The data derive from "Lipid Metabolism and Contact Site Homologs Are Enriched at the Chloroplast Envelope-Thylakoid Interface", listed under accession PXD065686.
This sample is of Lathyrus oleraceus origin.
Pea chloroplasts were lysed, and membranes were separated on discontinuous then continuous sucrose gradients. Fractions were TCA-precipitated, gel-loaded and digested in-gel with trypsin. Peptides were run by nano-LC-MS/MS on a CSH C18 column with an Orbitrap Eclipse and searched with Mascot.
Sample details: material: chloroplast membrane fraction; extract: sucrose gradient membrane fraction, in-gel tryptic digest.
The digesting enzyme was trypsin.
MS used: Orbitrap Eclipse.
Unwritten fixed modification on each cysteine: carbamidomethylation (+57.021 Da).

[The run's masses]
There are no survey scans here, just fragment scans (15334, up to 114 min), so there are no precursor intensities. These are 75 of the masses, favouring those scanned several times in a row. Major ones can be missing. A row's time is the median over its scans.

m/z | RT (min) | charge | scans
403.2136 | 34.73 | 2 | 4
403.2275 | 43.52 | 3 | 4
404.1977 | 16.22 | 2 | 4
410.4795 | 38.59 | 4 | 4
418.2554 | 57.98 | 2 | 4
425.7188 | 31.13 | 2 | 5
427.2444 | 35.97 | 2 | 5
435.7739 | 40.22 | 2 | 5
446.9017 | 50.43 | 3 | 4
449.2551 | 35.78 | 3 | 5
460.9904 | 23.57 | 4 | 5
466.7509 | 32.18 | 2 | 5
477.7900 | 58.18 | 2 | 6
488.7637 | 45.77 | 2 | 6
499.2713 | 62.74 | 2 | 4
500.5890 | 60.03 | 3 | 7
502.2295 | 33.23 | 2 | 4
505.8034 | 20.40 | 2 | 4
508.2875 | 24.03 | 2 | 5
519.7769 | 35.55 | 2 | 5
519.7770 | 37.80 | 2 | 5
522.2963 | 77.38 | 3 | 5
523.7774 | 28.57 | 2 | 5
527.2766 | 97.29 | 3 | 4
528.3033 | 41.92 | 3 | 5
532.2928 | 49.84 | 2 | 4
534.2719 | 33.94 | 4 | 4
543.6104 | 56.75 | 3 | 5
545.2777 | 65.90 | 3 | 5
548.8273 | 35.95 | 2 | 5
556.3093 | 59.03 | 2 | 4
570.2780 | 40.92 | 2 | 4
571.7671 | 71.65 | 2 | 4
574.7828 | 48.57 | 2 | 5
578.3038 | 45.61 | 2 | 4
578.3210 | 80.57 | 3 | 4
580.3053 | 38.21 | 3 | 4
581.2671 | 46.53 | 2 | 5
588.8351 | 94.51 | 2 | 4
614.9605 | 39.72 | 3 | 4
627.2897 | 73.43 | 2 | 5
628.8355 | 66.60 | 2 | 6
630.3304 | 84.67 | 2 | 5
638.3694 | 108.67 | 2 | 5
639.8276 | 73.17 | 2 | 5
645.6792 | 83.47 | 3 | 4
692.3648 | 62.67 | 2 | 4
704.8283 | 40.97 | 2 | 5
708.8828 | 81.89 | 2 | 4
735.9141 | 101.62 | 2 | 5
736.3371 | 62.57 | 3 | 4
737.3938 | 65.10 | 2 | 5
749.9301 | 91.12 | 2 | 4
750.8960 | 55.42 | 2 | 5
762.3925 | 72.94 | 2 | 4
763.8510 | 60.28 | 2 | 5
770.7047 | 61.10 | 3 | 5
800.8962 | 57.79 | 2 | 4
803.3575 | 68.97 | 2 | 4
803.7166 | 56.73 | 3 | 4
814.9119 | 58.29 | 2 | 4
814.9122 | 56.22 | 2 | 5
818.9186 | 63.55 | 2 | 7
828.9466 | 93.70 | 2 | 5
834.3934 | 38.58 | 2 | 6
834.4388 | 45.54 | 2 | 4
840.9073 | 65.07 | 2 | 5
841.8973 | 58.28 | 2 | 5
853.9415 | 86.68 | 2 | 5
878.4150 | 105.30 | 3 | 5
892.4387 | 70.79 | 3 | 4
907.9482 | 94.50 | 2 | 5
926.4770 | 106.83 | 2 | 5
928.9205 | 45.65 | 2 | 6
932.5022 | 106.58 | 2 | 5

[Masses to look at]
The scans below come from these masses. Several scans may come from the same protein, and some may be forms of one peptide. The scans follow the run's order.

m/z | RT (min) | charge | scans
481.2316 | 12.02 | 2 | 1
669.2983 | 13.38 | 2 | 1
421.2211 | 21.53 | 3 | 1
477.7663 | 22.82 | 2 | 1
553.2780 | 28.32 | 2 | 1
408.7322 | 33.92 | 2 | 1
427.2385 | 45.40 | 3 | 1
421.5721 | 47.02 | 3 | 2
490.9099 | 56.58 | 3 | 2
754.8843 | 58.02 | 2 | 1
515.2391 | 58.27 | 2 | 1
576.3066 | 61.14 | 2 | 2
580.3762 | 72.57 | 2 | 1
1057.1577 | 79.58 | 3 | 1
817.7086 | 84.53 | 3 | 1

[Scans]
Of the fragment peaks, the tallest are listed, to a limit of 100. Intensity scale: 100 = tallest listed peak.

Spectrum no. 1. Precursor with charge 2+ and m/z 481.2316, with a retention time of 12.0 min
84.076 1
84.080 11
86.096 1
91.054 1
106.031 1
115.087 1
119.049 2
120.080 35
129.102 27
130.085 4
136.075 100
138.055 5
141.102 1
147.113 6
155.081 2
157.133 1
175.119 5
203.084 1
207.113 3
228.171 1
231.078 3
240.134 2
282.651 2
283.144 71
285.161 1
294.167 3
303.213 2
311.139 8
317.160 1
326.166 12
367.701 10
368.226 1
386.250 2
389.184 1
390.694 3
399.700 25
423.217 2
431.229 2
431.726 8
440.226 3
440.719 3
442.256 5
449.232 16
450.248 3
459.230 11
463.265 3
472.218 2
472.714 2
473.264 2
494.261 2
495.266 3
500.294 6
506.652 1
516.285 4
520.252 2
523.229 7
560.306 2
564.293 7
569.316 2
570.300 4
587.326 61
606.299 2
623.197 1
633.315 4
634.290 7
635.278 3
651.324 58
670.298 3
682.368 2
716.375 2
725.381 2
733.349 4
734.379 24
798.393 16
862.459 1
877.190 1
Labelled peaks: {"84.080": "immonium K-NH3", "120.080": "immonium F", "129.102": "y1-H2O", "130.085": "y1-NH3", "136.075": "immonium Y", "147.113": "y1", "282.651": "y4 2+", "283.144": "a2", "294.167": "y5-CH4SO 2+", "303.213": "y2", "311.139": "b2", "317.160": "y5-H2O 2+", "326.166": "y5 2+", "367.701": "y6-CH4SO 2+", "386.250": "y3-CH4SO", "390.694": "y6-H2O 2+", "399.700": "y6 2+", "449.232": "prec-CH4SO 2+", "450.248": "y3", "472.714": "prec-NH3 2+", "500.294": "y4-CH4SO", "564.293": "y4", "587.326": "y5-CH4SO", "633.315": "y5-H2O", "651.324": "y5", "798.393": "y6"}
Candidate peptides:
#1 YFSNM[+15.9949]RK (0.99)
Protein: ADP,ATP carrier protein (KIW84_077087, A0A9D4W1I7)

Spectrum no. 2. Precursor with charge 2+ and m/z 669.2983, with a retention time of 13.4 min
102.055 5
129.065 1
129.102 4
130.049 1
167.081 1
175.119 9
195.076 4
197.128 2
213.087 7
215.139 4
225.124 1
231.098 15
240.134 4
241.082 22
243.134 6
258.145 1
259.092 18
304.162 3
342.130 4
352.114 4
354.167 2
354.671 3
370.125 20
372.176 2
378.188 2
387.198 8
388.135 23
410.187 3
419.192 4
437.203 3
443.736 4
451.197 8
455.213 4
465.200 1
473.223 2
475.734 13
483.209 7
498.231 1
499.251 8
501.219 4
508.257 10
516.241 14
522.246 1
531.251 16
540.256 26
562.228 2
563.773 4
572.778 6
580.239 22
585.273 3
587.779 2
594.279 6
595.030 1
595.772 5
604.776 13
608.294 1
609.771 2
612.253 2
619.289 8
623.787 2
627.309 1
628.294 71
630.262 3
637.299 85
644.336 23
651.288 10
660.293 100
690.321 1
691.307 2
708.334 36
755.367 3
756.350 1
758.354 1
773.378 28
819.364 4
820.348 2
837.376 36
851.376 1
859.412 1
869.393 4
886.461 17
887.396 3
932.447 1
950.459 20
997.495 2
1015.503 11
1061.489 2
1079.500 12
Labelled peaks: {"102.055": "a1", "175.119": "y1", "215.139": "int EL-CO", "225.124": "int EL-H2O", "231.098": "a2", "240.134": "int EK-H2O", "241.082": "b2-H2O", "243.134": "int EL", "258.145": "int EK", "259.092": "b2", "304.162": "y2", "354.167": "int EEL-H2O", "354.671": "y5 2+", "370.125": "b3-H2O", "372.176": "int EEL", "387.198": "y3-CH4SO", "388.135": "b3", "410.187": "y6-H2O 2+", "419.192": "y6 2+", "443.736": "y7-CH4SO 2+", "451.197": "y3", "473.223": "a4", "475.734": "y7 2+", "483.209": "b4-H2O", "501.219": "b4", "508.257": "y8-CH4SO 2+", "516.241": "y4-CH4SO", "531.251": "y8-H2O 2+", "540.256": "y8 2+", "562.228": "y4-H2O", "572.778": "y9-CH4SO 2+", "580.239": "y4", "595.772": "y9-H2O 2+", "604.776": "y9 2+", "612.253": "b5-H2O", "630.262": "b5", "637.299": "prec-CH4SO 2+", "644.336": "y5-CH4SO", "660.293": "prec-H2O 2+", "690.321": "y5-H2O", "691.307": "y5-NH3", "708.334": "y5", "758.354": "b6", "773.378": "y6-CH4SO", "819.364": "y6-H2O", "820.348": "y6-NH3", "837.376": "y6", "869.393": "b7-H2O", "886.461": "y7-CH4SO", "887.396": "b7", "932.447": "y7-H2O", "950.459": "y7", "1015.503": "y8-CH4SO", "1061.489": "y8-H2O", "1079.500": "y8"}
Candidate peptides:
#1 EEELEKEM[+15.9949]ER (0.99)
Protein: ADP,ATP carrier protein (KIW84_077087, A0A9D4W1I7)

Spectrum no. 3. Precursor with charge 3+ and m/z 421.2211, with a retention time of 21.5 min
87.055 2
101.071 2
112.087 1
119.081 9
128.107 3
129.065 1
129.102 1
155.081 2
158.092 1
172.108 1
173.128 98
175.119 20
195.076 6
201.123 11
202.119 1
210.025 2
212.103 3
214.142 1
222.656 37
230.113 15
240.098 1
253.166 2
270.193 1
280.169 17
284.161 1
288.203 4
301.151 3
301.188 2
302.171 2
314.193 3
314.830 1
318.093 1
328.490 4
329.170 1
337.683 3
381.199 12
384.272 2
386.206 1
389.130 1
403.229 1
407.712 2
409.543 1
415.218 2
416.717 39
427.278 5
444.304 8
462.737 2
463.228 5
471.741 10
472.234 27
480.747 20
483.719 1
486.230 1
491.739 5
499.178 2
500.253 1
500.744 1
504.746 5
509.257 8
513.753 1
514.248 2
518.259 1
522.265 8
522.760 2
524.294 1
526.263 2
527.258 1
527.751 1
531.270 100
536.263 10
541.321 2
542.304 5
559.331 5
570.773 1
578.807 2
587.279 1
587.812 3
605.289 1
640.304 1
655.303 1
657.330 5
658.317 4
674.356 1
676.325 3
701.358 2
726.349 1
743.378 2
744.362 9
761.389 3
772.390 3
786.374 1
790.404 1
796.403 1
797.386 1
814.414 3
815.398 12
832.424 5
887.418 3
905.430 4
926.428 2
Labelled peaks: {"101.071": "immonium Q", "112.087": "immonium R-NH3", "158.092": "y1-NH3", "173.128": "a2", "175.119": "y1", "201.123": "b2", "202.119": "int TQ-CO", "212.103": "int TQ-H2O", "214.142": "y3-NH3 2+", "222.656": "y3 2+", "230.113": "int TQ", "270.193": "int LR", "280.169": "y4 2+", "284.161": "b3-H2O", "301.151": "int TQA", "302.171": "b3", "314.193": "y2-NH3", "318.093": "int SDD", "329.170": "y5-NH3 2+", "337.683": "y5 2+", "381.199": "y6 2+", "389.130": "int ASDD", "407.712": "y7-H2O 2+", "415.218": "prec-H2O 3+", "416.717": "y7 2+", "427.278": "y3-NH3", "444.304": "y3", "471.741": "y8-H2O 2+", "472.234": "y8-NH3 2+", "480.747": "y8 2+", "522.265": "y9-H2O 2+", "522.760": "y9-NH3 2+", "531.270": "y9 2+", "541.321": "y4-H2O", "542.304": "y4-NH3", "559.331": "y4", "578.807": "y10-H2O 2+", "587.812": "y10 2+", "657.330": "y5-NH3", "674.356": "y5", "743.378": "y6-H2O", "744.362": "y6-NH3", "761.389": "y6", "814.414": "y7-H2O", "815.398": "y7-NH3", "832.424": "y7"}
Candidate peptides:
#1 SLTQASDDLRR (0.99)
Protein: Protein TRIGALACTOSYLDIACYLGLYCEROL 2 (KIW84_055277, A0A9D4WXR6)

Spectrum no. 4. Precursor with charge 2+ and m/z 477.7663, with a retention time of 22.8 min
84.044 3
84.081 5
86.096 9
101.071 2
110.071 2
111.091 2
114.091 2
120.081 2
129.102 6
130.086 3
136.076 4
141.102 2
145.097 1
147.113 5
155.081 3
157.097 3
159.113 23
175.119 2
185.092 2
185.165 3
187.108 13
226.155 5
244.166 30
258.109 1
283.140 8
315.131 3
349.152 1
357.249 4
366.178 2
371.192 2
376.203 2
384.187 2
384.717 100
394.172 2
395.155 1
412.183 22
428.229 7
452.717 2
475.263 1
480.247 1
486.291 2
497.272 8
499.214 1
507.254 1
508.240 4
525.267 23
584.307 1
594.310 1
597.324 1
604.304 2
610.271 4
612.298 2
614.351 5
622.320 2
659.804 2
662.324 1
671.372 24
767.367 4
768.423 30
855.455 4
Labelled peaks: {"84.044": "immonium E-H2O", "84.081": "immonium K-NH3", "86.096": "immonium L/I", "101.071": "immonium Q", "129.102": "y1-H2O", "130.086": "y1-NH3", "147.113": "y1", "155.081": "int PG", "157.097": "int SP-CO", "159.113": "a2", "185.092": "int SP", "187.108": "b2", "226.155": "y2-H2O", "244.166": "y2", "258.109": "int QE", "283.140": "int PGQ", "315.131": "int GQE", "357.249": "y3", "371.192": "int QEI", "376.203": "y7-NH3 2+", "384.717": "y7 2+", "412.183": "int PGQE", "428.229": "y8 2+", "486.291": "y4", "525.267": "int PGQEI", "597.324": "y5-NH3", "614.351": "y5", "622.320": "int PGQEIP", "671.372": "y6", "768.423": "y7", "855.455": "y8"}
Candidate peptides:
#1 VSPGQEIPK (0.99)
Protein: Clp R domain-containing protein (KIW84_025271, A0A9D4YIS2)

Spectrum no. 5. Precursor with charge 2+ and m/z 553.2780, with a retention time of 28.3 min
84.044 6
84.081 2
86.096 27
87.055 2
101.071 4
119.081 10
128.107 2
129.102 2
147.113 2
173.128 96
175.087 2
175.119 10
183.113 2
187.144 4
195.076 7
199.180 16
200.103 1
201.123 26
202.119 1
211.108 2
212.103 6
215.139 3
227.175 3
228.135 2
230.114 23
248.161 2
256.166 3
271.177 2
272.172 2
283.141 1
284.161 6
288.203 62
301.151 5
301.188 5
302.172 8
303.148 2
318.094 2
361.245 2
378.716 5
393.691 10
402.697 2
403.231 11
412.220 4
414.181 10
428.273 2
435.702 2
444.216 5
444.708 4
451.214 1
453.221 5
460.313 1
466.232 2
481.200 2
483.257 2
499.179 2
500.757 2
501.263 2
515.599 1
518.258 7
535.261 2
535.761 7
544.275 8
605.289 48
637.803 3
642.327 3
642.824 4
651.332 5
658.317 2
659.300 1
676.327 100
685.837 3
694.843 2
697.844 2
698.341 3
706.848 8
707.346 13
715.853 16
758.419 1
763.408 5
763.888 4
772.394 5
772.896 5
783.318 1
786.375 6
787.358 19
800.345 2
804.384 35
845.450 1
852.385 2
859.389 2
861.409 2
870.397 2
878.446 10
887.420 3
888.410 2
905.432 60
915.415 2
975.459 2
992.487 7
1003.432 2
Relative to scan 3, this peptide measures about 156.10 Da lighter. Recurring here: scan 3's b2, b3 and y1. Shifted by that mass, divided by the ion's charge: scan 3's y3 to 288.203 (y2 here), y4 to 403.231 (y3 here), y5 to 518.258 (y4 here), y6 to 605.289 (y5 here), y6 2+ to 303.148 (y5 2+ here).
Labelled peaks: {"84.044": "immonium Q-NH3", "86.096": "immonium L/I", "101.071": "immonium Q", "173.128": "a2", "175.119": "y1", "183.113": "b2-H2O", "187.144": "int LT-CO", "200.103": "int QA", "201.123": "b2", "202.119": "int TQ-CO", "212.103": "int TQ-H2O", "215.139": "int LT", "230.114": "int TQ", "271.177": "y2-NH3", "283.141": "int TQA-H2O", "284.161": "b3-H2O", "288.203": "y2", "301.151": "int TQA", "302.172": "b3", "303.148": "y5 2+", "318.094": "int SDD", "393.691": "y7-H2O 2+", "402.697": "y7 2+", "403.231": "y3", "412.220": "b4-H2O", "444.216": "y8-H2O 2+", "444.708": "y8-NH3 2+", "453.221": "y8 2+", "483.257": "b5-H2O", "500.757": "y9-H2O 2+", "501.263": "b5", "518.258": "y4", "544.275": "prec-H2O 2+", "605.289": "y5", "658.317": "y6-H2O", "659.300": "y6-NH3", "676.327": "y6", "786.375": "y7-H2O", "787.358": "y7-NH3", "800.345": "b8-H2O", "804.384": "y7", "887.420": "y8-H2O", "888.410": "y8-NH3", "905.432": "y8"}
Candidate peptides:
#1 SLTQASDDLR (0.99)
Protein: Protein TRIGALACTOSYLDIACYLGLYCEROL 2 (KIW84_055277, A0A9D4WXR6)

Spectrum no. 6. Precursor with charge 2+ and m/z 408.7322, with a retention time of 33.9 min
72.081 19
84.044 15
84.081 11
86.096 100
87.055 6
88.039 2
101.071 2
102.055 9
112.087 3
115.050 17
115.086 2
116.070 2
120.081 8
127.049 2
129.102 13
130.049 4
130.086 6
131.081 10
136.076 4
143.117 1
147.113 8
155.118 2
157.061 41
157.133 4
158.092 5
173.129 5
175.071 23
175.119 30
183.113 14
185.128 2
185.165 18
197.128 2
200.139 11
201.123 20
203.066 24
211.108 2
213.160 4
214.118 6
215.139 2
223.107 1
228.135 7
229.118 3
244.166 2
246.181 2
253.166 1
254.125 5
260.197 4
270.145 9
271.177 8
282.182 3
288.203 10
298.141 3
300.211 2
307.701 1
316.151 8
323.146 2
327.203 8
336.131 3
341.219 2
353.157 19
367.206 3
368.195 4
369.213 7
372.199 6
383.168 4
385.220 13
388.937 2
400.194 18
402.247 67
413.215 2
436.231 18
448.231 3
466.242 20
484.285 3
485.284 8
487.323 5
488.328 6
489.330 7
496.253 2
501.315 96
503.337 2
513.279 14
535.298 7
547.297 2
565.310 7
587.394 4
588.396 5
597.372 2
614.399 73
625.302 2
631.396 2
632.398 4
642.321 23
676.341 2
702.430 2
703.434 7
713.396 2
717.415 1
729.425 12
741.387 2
Labelled peaks: {"72.081": "immonium V", "86.096": "immonium L/I", "87.055": "immonium N", "88.039": "immonium D", "112.087": "immonium R-NH3", "158.092": "y1-NH3", "175.071": "a2", "175.119": "y1", "185.165": "int LV-CO", "200.139": "int NI-CO", "201.123": "int DL-CO", "203.066": "b2", "213.160": "int LV", "214.118": "int VN", "228.135": "int NI", "229.118": "int DL", "271.177": "y2-NH3", "288.203": "y2", "298.141": "b3-H2O", "307.701": "y5 2+", "316.151": "b3", "327.203": "int LVN", "385.220": "y3-NH3", "402.247": "y3", "484.285": "y4-NH3", "501.315": "y4", "597.372": "y5-NH3", "614.399": "y5", "729.425": "y6"}
Candidate peptides:
#1 SDLVNIR (0.99)
Protein: K(+) efflux antiporter 3 (KIW84_072687, A0A9D4VLY1)

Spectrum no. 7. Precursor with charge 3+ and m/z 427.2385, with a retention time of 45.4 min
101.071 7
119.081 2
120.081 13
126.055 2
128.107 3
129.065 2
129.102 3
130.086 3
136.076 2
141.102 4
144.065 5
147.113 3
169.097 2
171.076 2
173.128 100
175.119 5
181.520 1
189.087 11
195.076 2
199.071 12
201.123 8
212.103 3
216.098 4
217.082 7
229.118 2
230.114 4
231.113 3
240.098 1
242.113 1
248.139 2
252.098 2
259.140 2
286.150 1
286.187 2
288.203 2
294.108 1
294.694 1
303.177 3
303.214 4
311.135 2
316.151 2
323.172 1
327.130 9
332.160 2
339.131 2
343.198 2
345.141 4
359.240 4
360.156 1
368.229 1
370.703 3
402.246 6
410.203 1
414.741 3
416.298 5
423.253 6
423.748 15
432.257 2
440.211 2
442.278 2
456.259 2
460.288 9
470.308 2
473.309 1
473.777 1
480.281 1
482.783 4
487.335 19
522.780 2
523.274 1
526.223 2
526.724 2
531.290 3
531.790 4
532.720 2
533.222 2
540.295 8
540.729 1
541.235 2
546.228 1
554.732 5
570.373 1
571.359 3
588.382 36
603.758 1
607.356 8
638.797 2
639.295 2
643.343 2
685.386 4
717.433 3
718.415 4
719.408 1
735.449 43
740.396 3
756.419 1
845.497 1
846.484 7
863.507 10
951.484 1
Labelled peaks: {"101.071": "immonium Q", "120.081": "immonium F", "129.102": "y1-H2O", "130.086": "y1-NH3", "147.113": "y1", "173.128": "a2", "189.087": "int DT-CO", "199.071": "int DT-H2O", "201.123": "b2", "212.103": "int TQ-H2O", "217.082": "int DT", "229.118": "int LD", "230.114": "int TQ", "286.187": "y2-NH3", "294.694": "y5 2+", "303.214": "y2", "316.151": "b3", "327.130": "int DTQ-H2O", "345.141": "int DTQ", "368.229": "y6 2+", "416.298": "y3", "423.253": "y7-H2O 2+", "423.748": "y7-NH3 2+", "432.257": "y7 2+", "442.278": "int TALR", "470.308": "y4-NH3", "473.777": "y8-H2O 2+", "482.783": "y8 2+", "487.335": "y4", "531.290": "y9-H2O 2+", "531.790": "y9-H2O 2+ iso1", "540.295": "y9 2+", "570.373": "y5-H2O", "571.359": "y5-NH3", "588.382": "y5", "717.433": "y6-H2O", "735.449": "y6", "845.497": "y7-H2O", "846.484": "y7-NH3", "863.507": "y7"}
Candidate peptides:
#1 SLDTQFTALRK (0.99)
Protein: ADP,ATP carrier protein (KIW84_077087, A0A9D4W1I7)

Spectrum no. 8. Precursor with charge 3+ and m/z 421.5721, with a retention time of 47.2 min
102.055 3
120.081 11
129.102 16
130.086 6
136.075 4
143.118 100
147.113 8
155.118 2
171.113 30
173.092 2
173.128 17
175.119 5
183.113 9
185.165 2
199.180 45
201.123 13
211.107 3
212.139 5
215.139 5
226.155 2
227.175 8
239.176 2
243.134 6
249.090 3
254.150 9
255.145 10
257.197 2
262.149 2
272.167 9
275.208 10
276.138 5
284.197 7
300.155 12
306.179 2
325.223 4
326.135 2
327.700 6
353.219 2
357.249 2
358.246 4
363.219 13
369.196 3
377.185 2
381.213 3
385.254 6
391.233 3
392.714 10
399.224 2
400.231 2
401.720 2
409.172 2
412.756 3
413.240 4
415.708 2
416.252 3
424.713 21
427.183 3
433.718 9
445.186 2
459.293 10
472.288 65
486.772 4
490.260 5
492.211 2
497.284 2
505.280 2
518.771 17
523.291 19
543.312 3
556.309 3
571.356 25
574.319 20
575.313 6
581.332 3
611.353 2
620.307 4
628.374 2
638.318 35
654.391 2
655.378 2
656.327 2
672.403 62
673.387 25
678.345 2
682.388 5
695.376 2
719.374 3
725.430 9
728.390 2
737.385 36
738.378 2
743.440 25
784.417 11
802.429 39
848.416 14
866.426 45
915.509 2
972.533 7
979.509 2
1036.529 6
Labelled peaks: {"102.055": "immonium E", "129.102": "y1-H2O", "130.086": "y1-NH3", "147.113": "y1", "199.180": "a2", "227.175": "b2", "257.197": "y2-H2O", "262.149": "y4 2+", "275.208": "y2", "284.197": "b3", "300.155": "int GIE", "358.246": "y3-CH4SO", "369.196": "y6 2+", "377.185": "int TM[+15.9949]K", "399.224": "int GIEV", "401.720": "y7-CH4SO 2+", "413.240": "int LGIE", "424.713": "y7-H2O 2+", "433.718": "y7 2+", "459.293": "y4-CH4SO", "486.772": "y9-CH4SO 2+", "490.260": "y8 2+", "492.211": "int DTM[+15.9949]K", "505.280": "y4-H2O", "518.771": "y9 2+", "523.291": "y4", "543.312": "y10-CH4SO 2+", "574.319": "y5-CH4SO", "575.313": "y10 2+", "620.307": "y5-H2O", "638.318": "y5", "673.387": "y6-CH4SO", "719.374": "y6-H2O", "737.385": "y6", "802.429": "y7-CH4SO", "848.416": "y7-H2O", "866.426": "y7", "915.509": "y8-CH4SO", "972.533": "y9-CH4SO", "979.509": "y8", "1036.529": "y9"}
Candidate peptides:
#1 ILGIEVDTM[+15.9949]KK (0.99)
Protein: ADP,ATP carrier protein (KIW84_077087, A0A9D4W1I7)

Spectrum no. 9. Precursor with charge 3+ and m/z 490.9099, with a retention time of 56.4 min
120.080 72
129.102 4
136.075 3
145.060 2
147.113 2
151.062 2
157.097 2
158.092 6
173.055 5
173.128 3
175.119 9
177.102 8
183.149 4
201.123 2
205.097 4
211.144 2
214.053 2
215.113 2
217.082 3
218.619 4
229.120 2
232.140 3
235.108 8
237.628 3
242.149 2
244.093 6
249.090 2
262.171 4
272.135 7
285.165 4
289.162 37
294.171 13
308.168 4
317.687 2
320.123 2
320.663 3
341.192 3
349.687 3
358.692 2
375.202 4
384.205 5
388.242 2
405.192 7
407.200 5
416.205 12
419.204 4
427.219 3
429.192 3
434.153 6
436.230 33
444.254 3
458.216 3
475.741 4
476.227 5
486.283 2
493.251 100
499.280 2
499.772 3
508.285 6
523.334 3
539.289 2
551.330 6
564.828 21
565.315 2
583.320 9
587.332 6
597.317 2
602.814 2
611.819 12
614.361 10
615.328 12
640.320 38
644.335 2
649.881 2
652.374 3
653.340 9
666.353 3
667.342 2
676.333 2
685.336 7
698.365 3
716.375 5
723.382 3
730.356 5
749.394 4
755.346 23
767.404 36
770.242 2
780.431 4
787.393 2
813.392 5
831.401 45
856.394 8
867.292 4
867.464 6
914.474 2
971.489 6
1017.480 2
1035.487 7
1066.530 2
Labelled peaks: {"120.080": "immonium F", "158.092": "y1-NH3", "175.119": "y1", "177.102": "int FG-CO", "183.149": "int PL-CO", "205.097": "int FG", "211.144": "int PL", "215.113": "y2-NH3", "217.082": "int TD", "218.619": "y4 2+", "232.140": "y2", "249.090": "b2", "272.135": "y3-NH3", "289.162": "y3", "308.168": "b5 2+", "320.123": "int DFG", "320.663": "y6 2+", "341.192": "b3-CH4SO", "349.687": "b6-H2O 2+", "358.692": "b6 2+", "405.192": "b3", "407.200": "b7-H2O 2+", "416.205": "b7 2+", "419.204": "y4-NH3", "427.219": "int PLTD", "436.230": "y4", "476.227": "y5-NH3", "493.251": "y5", "551.330": "b5-CH4SO", "587.332": "a5", "597.317": "b5-H2O", "602.814": "y11-H2O 2+", "611.819": "y11 2+", "615.328": "b5", "640.320": "y6", "652.374": "b6-CH4SO", "653.340": "y12-CH4SO 2+", "676.333": "y12-H2O 2+", "685.336": "y12 2+", "698.365": "b6-H2O", "716.375": "b6", "755.346": "y7", "767.404": "b7-CH4SO", "813.392": "b7-H2O", "831.401": "b7", "856.394": "y8", "914.474": "b8-CH4SO", "971.489": "b9-CH4SO", "1017.480": "b9-H2O", "1035.487": "b9", "1066.530": "y10"}
Candidate peptides:
#1 TM[+15.9949]RPLTDFGFGGR (0.99)
Protein: Protein TRIGALACTOSYLDIACYLGLYCEROL 2 (KIW84_055277, A0A9D4WXR6)

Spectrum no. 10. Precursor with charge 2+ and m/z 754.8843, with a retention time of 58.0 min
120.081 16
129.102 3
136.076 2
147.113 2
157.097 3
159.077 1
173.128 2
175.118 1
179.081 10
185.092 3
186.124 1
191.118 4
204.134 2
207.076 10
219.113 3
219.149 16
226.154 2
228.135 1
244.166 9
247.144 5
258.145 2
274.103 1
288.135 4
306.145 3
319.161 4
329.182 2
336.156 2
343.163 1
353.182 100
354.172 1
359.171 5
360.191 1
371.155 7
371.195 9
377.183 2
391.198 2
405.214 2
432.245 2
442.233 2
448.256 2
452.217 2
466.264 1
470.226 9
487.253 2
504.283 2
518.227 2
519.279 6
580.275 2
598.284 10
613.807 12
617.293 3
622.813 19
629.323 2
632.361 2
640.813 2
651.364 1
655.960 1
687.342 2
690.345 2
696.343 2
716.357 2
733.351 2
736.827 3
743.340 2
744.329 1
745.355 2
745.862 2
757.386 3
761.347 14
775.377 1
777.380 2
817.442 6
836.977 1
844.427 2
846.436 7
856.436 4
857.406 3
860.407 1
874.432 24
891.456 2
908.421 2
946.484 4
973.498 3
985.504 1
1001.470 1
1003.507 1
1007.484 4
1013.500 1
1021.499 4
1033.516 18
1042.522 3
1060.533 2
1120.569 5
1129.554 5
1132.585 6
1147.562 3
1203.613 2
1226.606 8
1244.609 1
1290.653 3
Labelled peaks: {"120.081": "immonium F", "129.102": "y1-H2O", "147.113": "y1", "186.124": "y2-H2O", "191.118": "a2", "204.134": "y2", "219.113": "b2", "288.135": "b3-H2O", "306.145": "b3", "319.161": "y3", "359.171": "b4-H2O", "377.183": "b4", "432.245": "y4", "519.279": "y5", "632.361": "y6", "817.442": "y8", "946.484": "y9", "1033.516": "y10", "1132.585": "y11", "1203.613": "y12", "1290.653": "y13"}
Candidate peptides:
#1 FASAVSEGQISIDGK (0.99)
Protein: D-3-phosphoglycerate dehydrogenase (KIW84_076834, A0A9D4VZB7)

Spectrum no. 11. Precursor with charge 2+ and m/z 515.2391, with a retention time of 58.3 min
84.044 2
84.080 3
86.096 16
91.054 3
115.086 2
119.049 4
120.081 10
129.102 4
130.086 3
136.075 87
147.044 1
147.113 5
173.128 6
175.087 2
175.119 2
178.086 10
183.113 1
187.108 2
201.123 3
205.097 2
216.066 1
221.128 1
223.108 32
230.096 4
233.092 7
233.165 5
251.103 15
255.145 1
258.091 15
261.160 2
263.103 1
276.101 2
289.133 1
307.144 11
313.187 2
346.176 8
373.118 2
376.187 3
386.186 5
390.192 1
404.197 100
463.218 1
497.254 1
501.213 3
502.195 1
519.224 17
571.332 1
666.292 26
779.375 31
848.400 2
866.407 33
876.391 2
Labelled peaks: {"84.080": "immonium K-NH3", "86.096": "immonium L/I", "120.081": "immonium F", "129.102": "y1-H2O", "130.086": "y1-NH3", "136.075": "immonium Y", "147.113": "y1", "173.128": "int SL-CO", "183.113": "int SL-H2O", "201.123": "int SL", "223.108": "a2", "230.096": "int PC-CO", "233.092": "b2-H2O", "233.165": "int LF-CO", "251.103": "b2", "258.091": "int PC", "261.160": "int LF", "263.103": "int FD", "289.133": "y2-H2O", "307.144": "y2", "346.176": "b3-H2O", "373.118": "int DPC", "376.187": "int LFD", "386.186": "y3-H2O", "390.192": "y6 2+", "404.197": "y3", "463.218": "int SLFD", "501.213": "y4-H2O", "502.195": "y4-NH3", "519.224": "y4", "666.292": "y5", "779.375": "y6", "848.400": "y7-H2O", "866.407": "y7"}
Candidate peptides:
#1 YSLFDPCK (0.99)
Protein: ADP,ATP carrier protein (KIW84_077087, A0A9D4W1I7)

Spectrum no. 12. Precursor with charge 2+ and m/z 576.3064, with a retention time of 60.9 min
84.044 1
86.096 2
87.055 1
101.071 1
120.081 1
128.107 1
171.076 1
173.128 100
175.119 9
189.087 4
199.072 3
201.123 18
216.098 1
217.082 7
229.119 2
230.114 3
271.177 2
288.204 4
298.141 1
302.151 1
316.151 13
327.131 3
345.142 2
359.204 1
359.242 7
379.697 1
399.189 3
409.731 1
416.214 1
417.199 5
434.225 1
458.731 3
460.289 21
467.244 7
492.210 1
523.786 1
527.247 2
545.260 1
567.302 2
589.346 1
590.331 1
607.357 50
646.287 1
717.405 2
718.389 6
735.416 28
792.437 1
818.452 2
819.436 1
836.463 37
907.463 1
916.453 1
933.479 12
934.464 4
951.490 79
Compared with scan 7, the neutral mass is about 128.10 Da lighter. Shared peaks include scan 7's b2 and b3. Shifted by that mass: that scan's y2 to 175.119 (y1 here), y3 to 288.204 (y2 here), y4 to 359.242 (y3 here), y5 to 460.289 (y4 here), y6 to 607.357 (y5 here).
Labelled peaks: {"84.044": "immonium Q-NH3", "86.096": "immonium L/I", "101.071": "immonium Q", "120.081": "immonium F", "173.128": "a2", "175.119": "y1", "189.087": "int DT-CO", "199.072": "int DT-H2O", "201.123": "b2", "217.082": "int DT", "229.119": "int LD", "230.114": "int TQ", "271.177": "y2-NH3", "288.204": "y2", "298.141": "b3-H2O", "316.151": "b3", "327.131": "int DTQ-H2O", "345.142": "int DTQ", "359.204": "y6-H2O 2+", "359.242": "y3", "399.189": "b4-H2O", "409.731": "y7-H2O 2+", "417.199": "b4", "460.289": "y4", "467.244": "y8-H2O 2+", "492.210": "int DTQF", "523.786": "y9-H2O 2+", "527.247": "b5-H2O", "545.260": "b5", "567.302": "prec-H2O 2+", "589.346": "y5-H2O", "590.331": "y5-NH3", "607.357": "y5", "717.405": "y6-H2O", "718.389": "y6-NH3", "735.416": "y6", "818.452": "y7-H2O", "819.436": "y7-NH3", "836.463": "y7", "933.479": "y8-H2O", "934.464": "y8-NH3", "951.490": "y8"}
Candidate peptides:
#1 SLDTQFTALR (0.99)
Protein: ADP,ATP carrier protein (KIW84_077087, A0A9D4W1I7)

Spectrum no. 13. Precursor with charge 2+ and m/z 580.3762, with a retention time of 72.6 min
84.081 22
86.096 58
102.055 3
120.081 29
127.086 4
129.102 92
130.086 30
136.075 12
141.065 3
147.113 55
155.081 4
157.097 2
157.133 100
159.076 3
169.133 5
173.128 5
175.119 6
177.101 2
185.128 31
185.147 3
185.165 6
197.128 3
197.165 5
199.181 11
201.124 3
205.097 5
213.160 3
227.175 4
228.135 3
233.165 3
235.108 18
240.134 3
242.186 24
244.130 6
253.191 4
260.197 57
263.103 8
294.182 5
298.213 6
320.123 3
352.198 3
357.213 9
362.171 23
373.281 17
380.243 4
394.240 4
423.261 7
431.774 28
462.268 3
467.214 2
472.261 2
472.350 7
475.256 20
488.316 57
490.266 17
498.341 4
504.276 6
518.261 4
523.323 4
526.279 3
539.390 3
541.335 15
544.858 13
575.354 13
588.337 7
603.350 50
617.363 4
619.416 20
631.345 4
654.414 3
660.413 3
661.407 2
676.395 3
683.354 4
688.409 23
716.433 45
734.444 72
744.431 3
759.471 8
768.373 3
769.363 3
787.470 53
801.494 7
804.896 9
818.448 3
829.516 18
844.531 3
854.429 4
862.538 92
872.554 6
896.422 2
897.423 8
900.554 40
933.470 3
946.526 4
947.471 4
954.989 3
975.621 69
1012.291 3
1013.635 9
Labelled peaks: {"84.081": "immonium K-NH3", "86.096": "immonium L/I", "120.081": "immonium F", "129.102": "y1-H2O", "130.086": "y1-NH3", "147.113": "y1", "157.133": "a2", "185.128": "b2", "185.165": "int VI-CO", "199.181": "int II-CO", "213.160": "int VI", "227.175": "int II", "235.108": "int DF-CO", "242.186": "y2-H2O", "244.130": "int KD", "260.197": "y2", "263.103": "int DF", "298.213": "b3", "357.213": "int IKD", "362.171": "int DFV", "373.281": "y3", "394.240": "b7 2+", "423.261": "y7-NH3 2+", "431.774": "y7 2+", "472.350": "y4", "475.256": "int DFVI", "488.316": "y8 2+", "490.266": "int KDFV", "523.323": "b5-H2O", "541.335": "b5", "544.858": "y9 2+", "619.416": "y5", "660.413": "a6", "688.409": "b6", "716.433": "y6-H2O", "734.444": "y6", "759.471": "a7", "787.470": "b7", "844.531": "y7-H2O", "862.538": "y7", "900.554": "b8", "975.621": "y8", "1013.635": "b9"}
Candidate peptides:
#1 AIIKDFVILK (0.99)
Protein: PGR5-like protein 1A (KIW84_042086, A0A9D4XBN5)

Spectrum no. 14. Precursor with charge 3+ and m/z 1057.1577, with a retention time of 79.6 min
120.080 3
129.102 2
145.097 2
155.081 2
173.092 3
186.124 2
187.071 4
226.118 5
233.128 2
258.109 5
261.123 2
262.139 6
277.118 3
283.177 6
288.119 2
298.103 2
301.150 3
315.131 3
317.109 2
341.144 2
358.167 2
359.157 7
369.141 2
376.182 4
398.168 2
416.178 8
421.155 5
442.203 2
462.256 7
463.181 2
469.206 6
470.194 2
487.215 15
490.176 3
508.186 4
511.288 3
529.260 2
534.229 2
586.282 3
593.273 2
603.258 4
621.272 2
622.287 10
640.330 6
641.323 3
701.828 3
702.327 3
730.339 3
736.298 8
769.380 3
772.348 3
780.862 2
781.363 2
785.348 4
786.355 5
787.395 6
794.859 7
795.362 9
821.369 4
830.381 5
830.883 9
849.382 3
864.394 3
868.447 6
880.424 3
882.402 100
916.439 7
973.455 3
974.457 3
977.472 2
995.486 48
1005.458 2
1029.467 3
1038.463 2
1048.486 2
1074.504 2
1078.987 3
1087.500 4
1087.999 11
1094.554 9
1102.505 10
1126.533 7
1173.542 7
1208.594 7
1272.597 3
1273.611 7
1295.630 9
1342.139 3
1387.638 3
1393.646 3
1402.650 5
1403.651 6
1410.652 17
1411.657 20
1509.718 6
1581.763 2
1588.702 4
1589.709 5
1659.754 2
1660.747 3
Labelled peaks: {"120.080": "immonium F", "129.102": "y1-H2O", "145.097": "a2", "155.081": "b2-H2O", "173.092": "b2", "186.124": "int GK", "187.071": "int AD", "226.118": "b3-H2O", "233.128": "int PY-CO", "258.109": "int GEA", "261.123": "int PY", "262.139": "y2", "277.118": "int EF", "283.177": "int PGK", "288.119": "int TAD", "301.150": "int SNV", "315.131": "int ADQ", "317.109": "int DSN", "341.144": "b4-H2O", "359.157": "b4", "398.168": "int DQPG", "416.178": "int TADQ", "421.155": "int PYC", "462.256": "y4", "463.181": "int EFEG", "469.206": "b5-H2O", "470.194": "b5-NH3", "487.215": "b5", "508.186": "int PYCS", "511.288": "int PGKVE", "621.272": "int PYCSI", "622.287": "y5", "640.330": "int PGKVEE", "701.828": "b13 2+", "702.327": "b13 2+ iso1", "730.339": "b14 2+", "736.298": "int PYCSID", "769.380": "b8", "785.348": "y6", "786.355": "b15-NH3 2+", "794.859": "b15 2+", "795.362": "b15 2+ iso1", "821.369": "b16-H2O 2+", "830.381": "b16 2+", "830.883": "b16 2+ iso1", "864.394": "y7-H2O", "868.447": "b9", "882.402": "y7", "977.472": "y8-H2O", "995.486": "y8", "1078.987": "b21-NH3 2+", "1087.500": "b21 2+", "1087.999": "b21 2+ iso1", "1094.554": "y9", "1126.533": "b11", "1208.594": "y10", "1273.611": "b12", "1295.630": "y11", "1393.646": "y12-NH3", "1402.650": "b13", "1403.651": "b13 iso1", "1410.652": "y12", "1411.657": "y12 iso1", "1509.718": "y13", "1588.702": "b15", "1589.709": "b15 iso1", "1659.754": "b16", "1660.747": "b16 iso1"}
Candidate peptides:
#1 ATADQPGKVEEFEGEAVDSNVLPYCSIDK with an M+1 precursor (0.75)
#2 other (0.25)
Protein: PGR5-like protein 1A (KIW84_042086, A0A9D4XBN5), if the peptide is right

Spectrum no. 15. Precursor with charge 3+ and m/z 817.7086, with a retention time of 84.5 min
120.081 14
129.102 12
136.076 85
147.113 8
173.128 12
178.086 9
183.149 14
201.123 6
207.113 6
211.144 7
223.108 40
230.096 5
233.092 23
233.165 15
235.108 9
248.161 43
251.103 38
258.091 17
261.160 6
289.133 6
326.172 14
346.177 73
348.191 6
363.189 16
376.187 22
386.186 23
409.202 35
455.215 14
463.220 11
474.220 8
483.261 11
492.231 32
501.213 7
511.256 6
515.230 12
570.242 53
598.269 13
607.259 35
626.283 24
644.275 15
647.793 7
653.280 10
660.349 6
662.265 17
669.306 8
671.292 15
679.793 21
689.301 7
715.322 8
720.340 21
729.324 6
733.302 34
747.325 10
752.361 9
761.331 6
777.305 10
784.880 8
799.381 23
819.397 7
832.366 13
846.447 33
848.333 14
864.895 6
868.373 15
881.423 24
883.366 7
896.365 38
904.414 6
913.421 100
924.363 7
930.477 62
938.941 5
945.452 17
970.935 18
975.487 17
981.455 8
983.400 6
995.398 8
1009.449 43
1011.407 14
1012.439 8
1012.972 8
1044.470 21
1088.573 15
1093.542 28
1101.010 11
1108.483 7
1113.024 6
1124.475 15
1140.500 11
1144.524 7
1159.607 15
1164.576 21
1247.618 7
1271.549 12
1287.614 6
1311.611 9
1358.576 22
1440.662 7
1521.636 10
Relative to scan 11, this peptide measures about 1421.64 Da heavier. The peaks in common include that scan's b2 and y1. Shifted by that mass, divided by the ion's charge: scan 11's y6 2+ to 1101.010 (y18 2+ here).
Labelled peaks: {"120.081": "immonium F", "129.102": "y1-H2O", "136.076": "immonium Y", "147.113": "y1", "173.128": "int SL-CO", "183.149": "int IP-CO", "201.123": "int SL", "207.113": "int AY-CO", "211.144": "int IP", "223.108": "a2", "230.096": "int PC-CO", "233.092": "b2-H2O", "233.165": "int LF-CO", "235.108": "int AY", "248.161": "y2", "251.103": "b2", "258.091": "int PC", "261.160": "int LF", "289.133": "int CK", "326.172": "int PLD", "346.177": "b3-H2O", "348.191": "int SLF", "363.189": "y3", "376.187": "int LFD", "386.186": "int PCK", "409.202": "y7 2+", "455.215": "int PLDE", "463.220": "int SLFD", "474.220": "y4-H2O", "483.261": "a4", "492.231": "y4", "501.213": "int DPCK", "511.256": "b4", "515.230": "int PCKE", "570.242": "int PLDED", "607.259": "y5", "626.283": "b5", "644.275": "b10 2+", "647.793": "y11-NH3 2+", "662.265": "int PCKEM[+15.9949]", "671.292": "int PLDEDT", "679.793": "b11 2+", "720.340": "y6", "733.302": "int PCKEM[+15.9949]A", "761.331": "b12 2+", "784.880": "y13 2+", "799.381": "y7-H2O", "864.895": "y14 2+", "881.423": "y15-CH4SO 2+", "883.366": "b7", "904.414": "y15-H2O 2+", "913.421": "y15 2+", "930.477": "y8", "938.941": "y16-CH4SO 2+", "970.935": "y16 2+", "1044.470": "y17 2+", "1093.542": "y9", "1101.010": "y18 2+", "1140.500": "b9", "1144.524": "y19 2+", "1164.576": "y10", "1247.618": "y11-CH4SO", "1311.611": "y11", "1358.576": "b11", "1440.662": "y12", "1521.636": "b12"}
Candidate peptides:
#1 YSLFDPCKEM[+15.9949]AYIPLDEDTK (0.99)
Protein: ADP,ATP carrier protein (KIW84_077087, A0A9D4W1I7)

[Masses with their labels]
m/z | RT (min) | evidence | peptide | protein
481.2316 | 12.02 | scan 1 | YFSNM[+15.9949]RK | ADP,ATP carrier protein (A0A9D4W1I7)
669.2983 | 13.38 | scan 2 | EEELEKEM[+15.9949]ER | ADP,ATP carrier protein (A0A9D4W1I7)
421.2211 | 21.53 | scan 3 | SLTQASDDLRR | Protein TRIGALACTOSYLDIACYLGLYCEROL 2 (A0A9D4WXR6)
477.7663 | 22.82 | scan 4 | VSPGQEIPK | Clp R domain-containing protein (A0A9D4YIS2)
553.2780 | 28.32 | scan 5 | SLTQASDDLR | Protein TRIGALACTOSYLDIACYLGLYCEROL 2 (A0A9D4WXR6)
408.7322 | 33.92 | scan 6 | SDLVNIR | K(+) efflux antiporter 3 (A0A9D4VLY1)
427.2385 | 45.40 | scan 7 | SLDTQFTALRK | ADP,ATP carrier protein (A0A9D4W1I7)
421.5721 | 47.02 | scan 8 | ILGIEVDTM[+15.9949]KK | ADP,ATP carrier protein (A0A9D4W1I7)
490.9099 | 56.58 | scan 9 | TM[+15.9949]RPLTDFGFGGR | Protein TRIGALACTOSYLDIACYLGLYCEROL 2 (A0A9D4WXR6)
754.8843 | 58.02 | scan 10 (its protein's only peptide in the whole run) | FASAVSEGQISIDGK | D-3-phosphoglycerate dehydrogenase (A0A9D4VZB7) (rests on one peptide)
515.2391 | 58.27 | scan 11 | YSLFDPCK | ADP,ATP carrier protein (A0A9D4W1I7)
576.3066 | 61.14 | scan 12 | SLDTQFTALR | ADP,ATP carrier protein (A0A9D4W1I7)
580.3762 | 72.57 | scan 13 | AIIKDFVILK | PGR5-like protein 1A (A0A9D4XBN5)
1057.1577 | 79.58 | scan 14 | ATADQPGKVEEFEGEAVDSNVLPYCSIDK with an M+1 precursor (uncertain) | PGR5-like protein 1A (A0A9D4XBN5), if the peptide is right
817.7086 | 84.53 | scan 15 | YSLFDPCKEM[+15.9949]AYIPLDEDTK | ADP,ATP carrier protein (A0A9D4W1I7)

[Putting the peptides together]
- Scans 1, 2, 7, 8, 11, 12 and 15: 7 peptides of ADP,ATP carrier protein (KIW84_077087, A0A9D4W1I7). These scans cover residues 99-109, 288-294, 487-506 and 563-583 of its 619 residues.
- Scans 3, 5 and 9: 3 peptides of Protein TRIGALACTOSYLDIACYLGLYCEROL 2 (KIW84_055277, A0A9D4WXR6). These scans cover residues 65-77 and 297-307 of its 366 residues.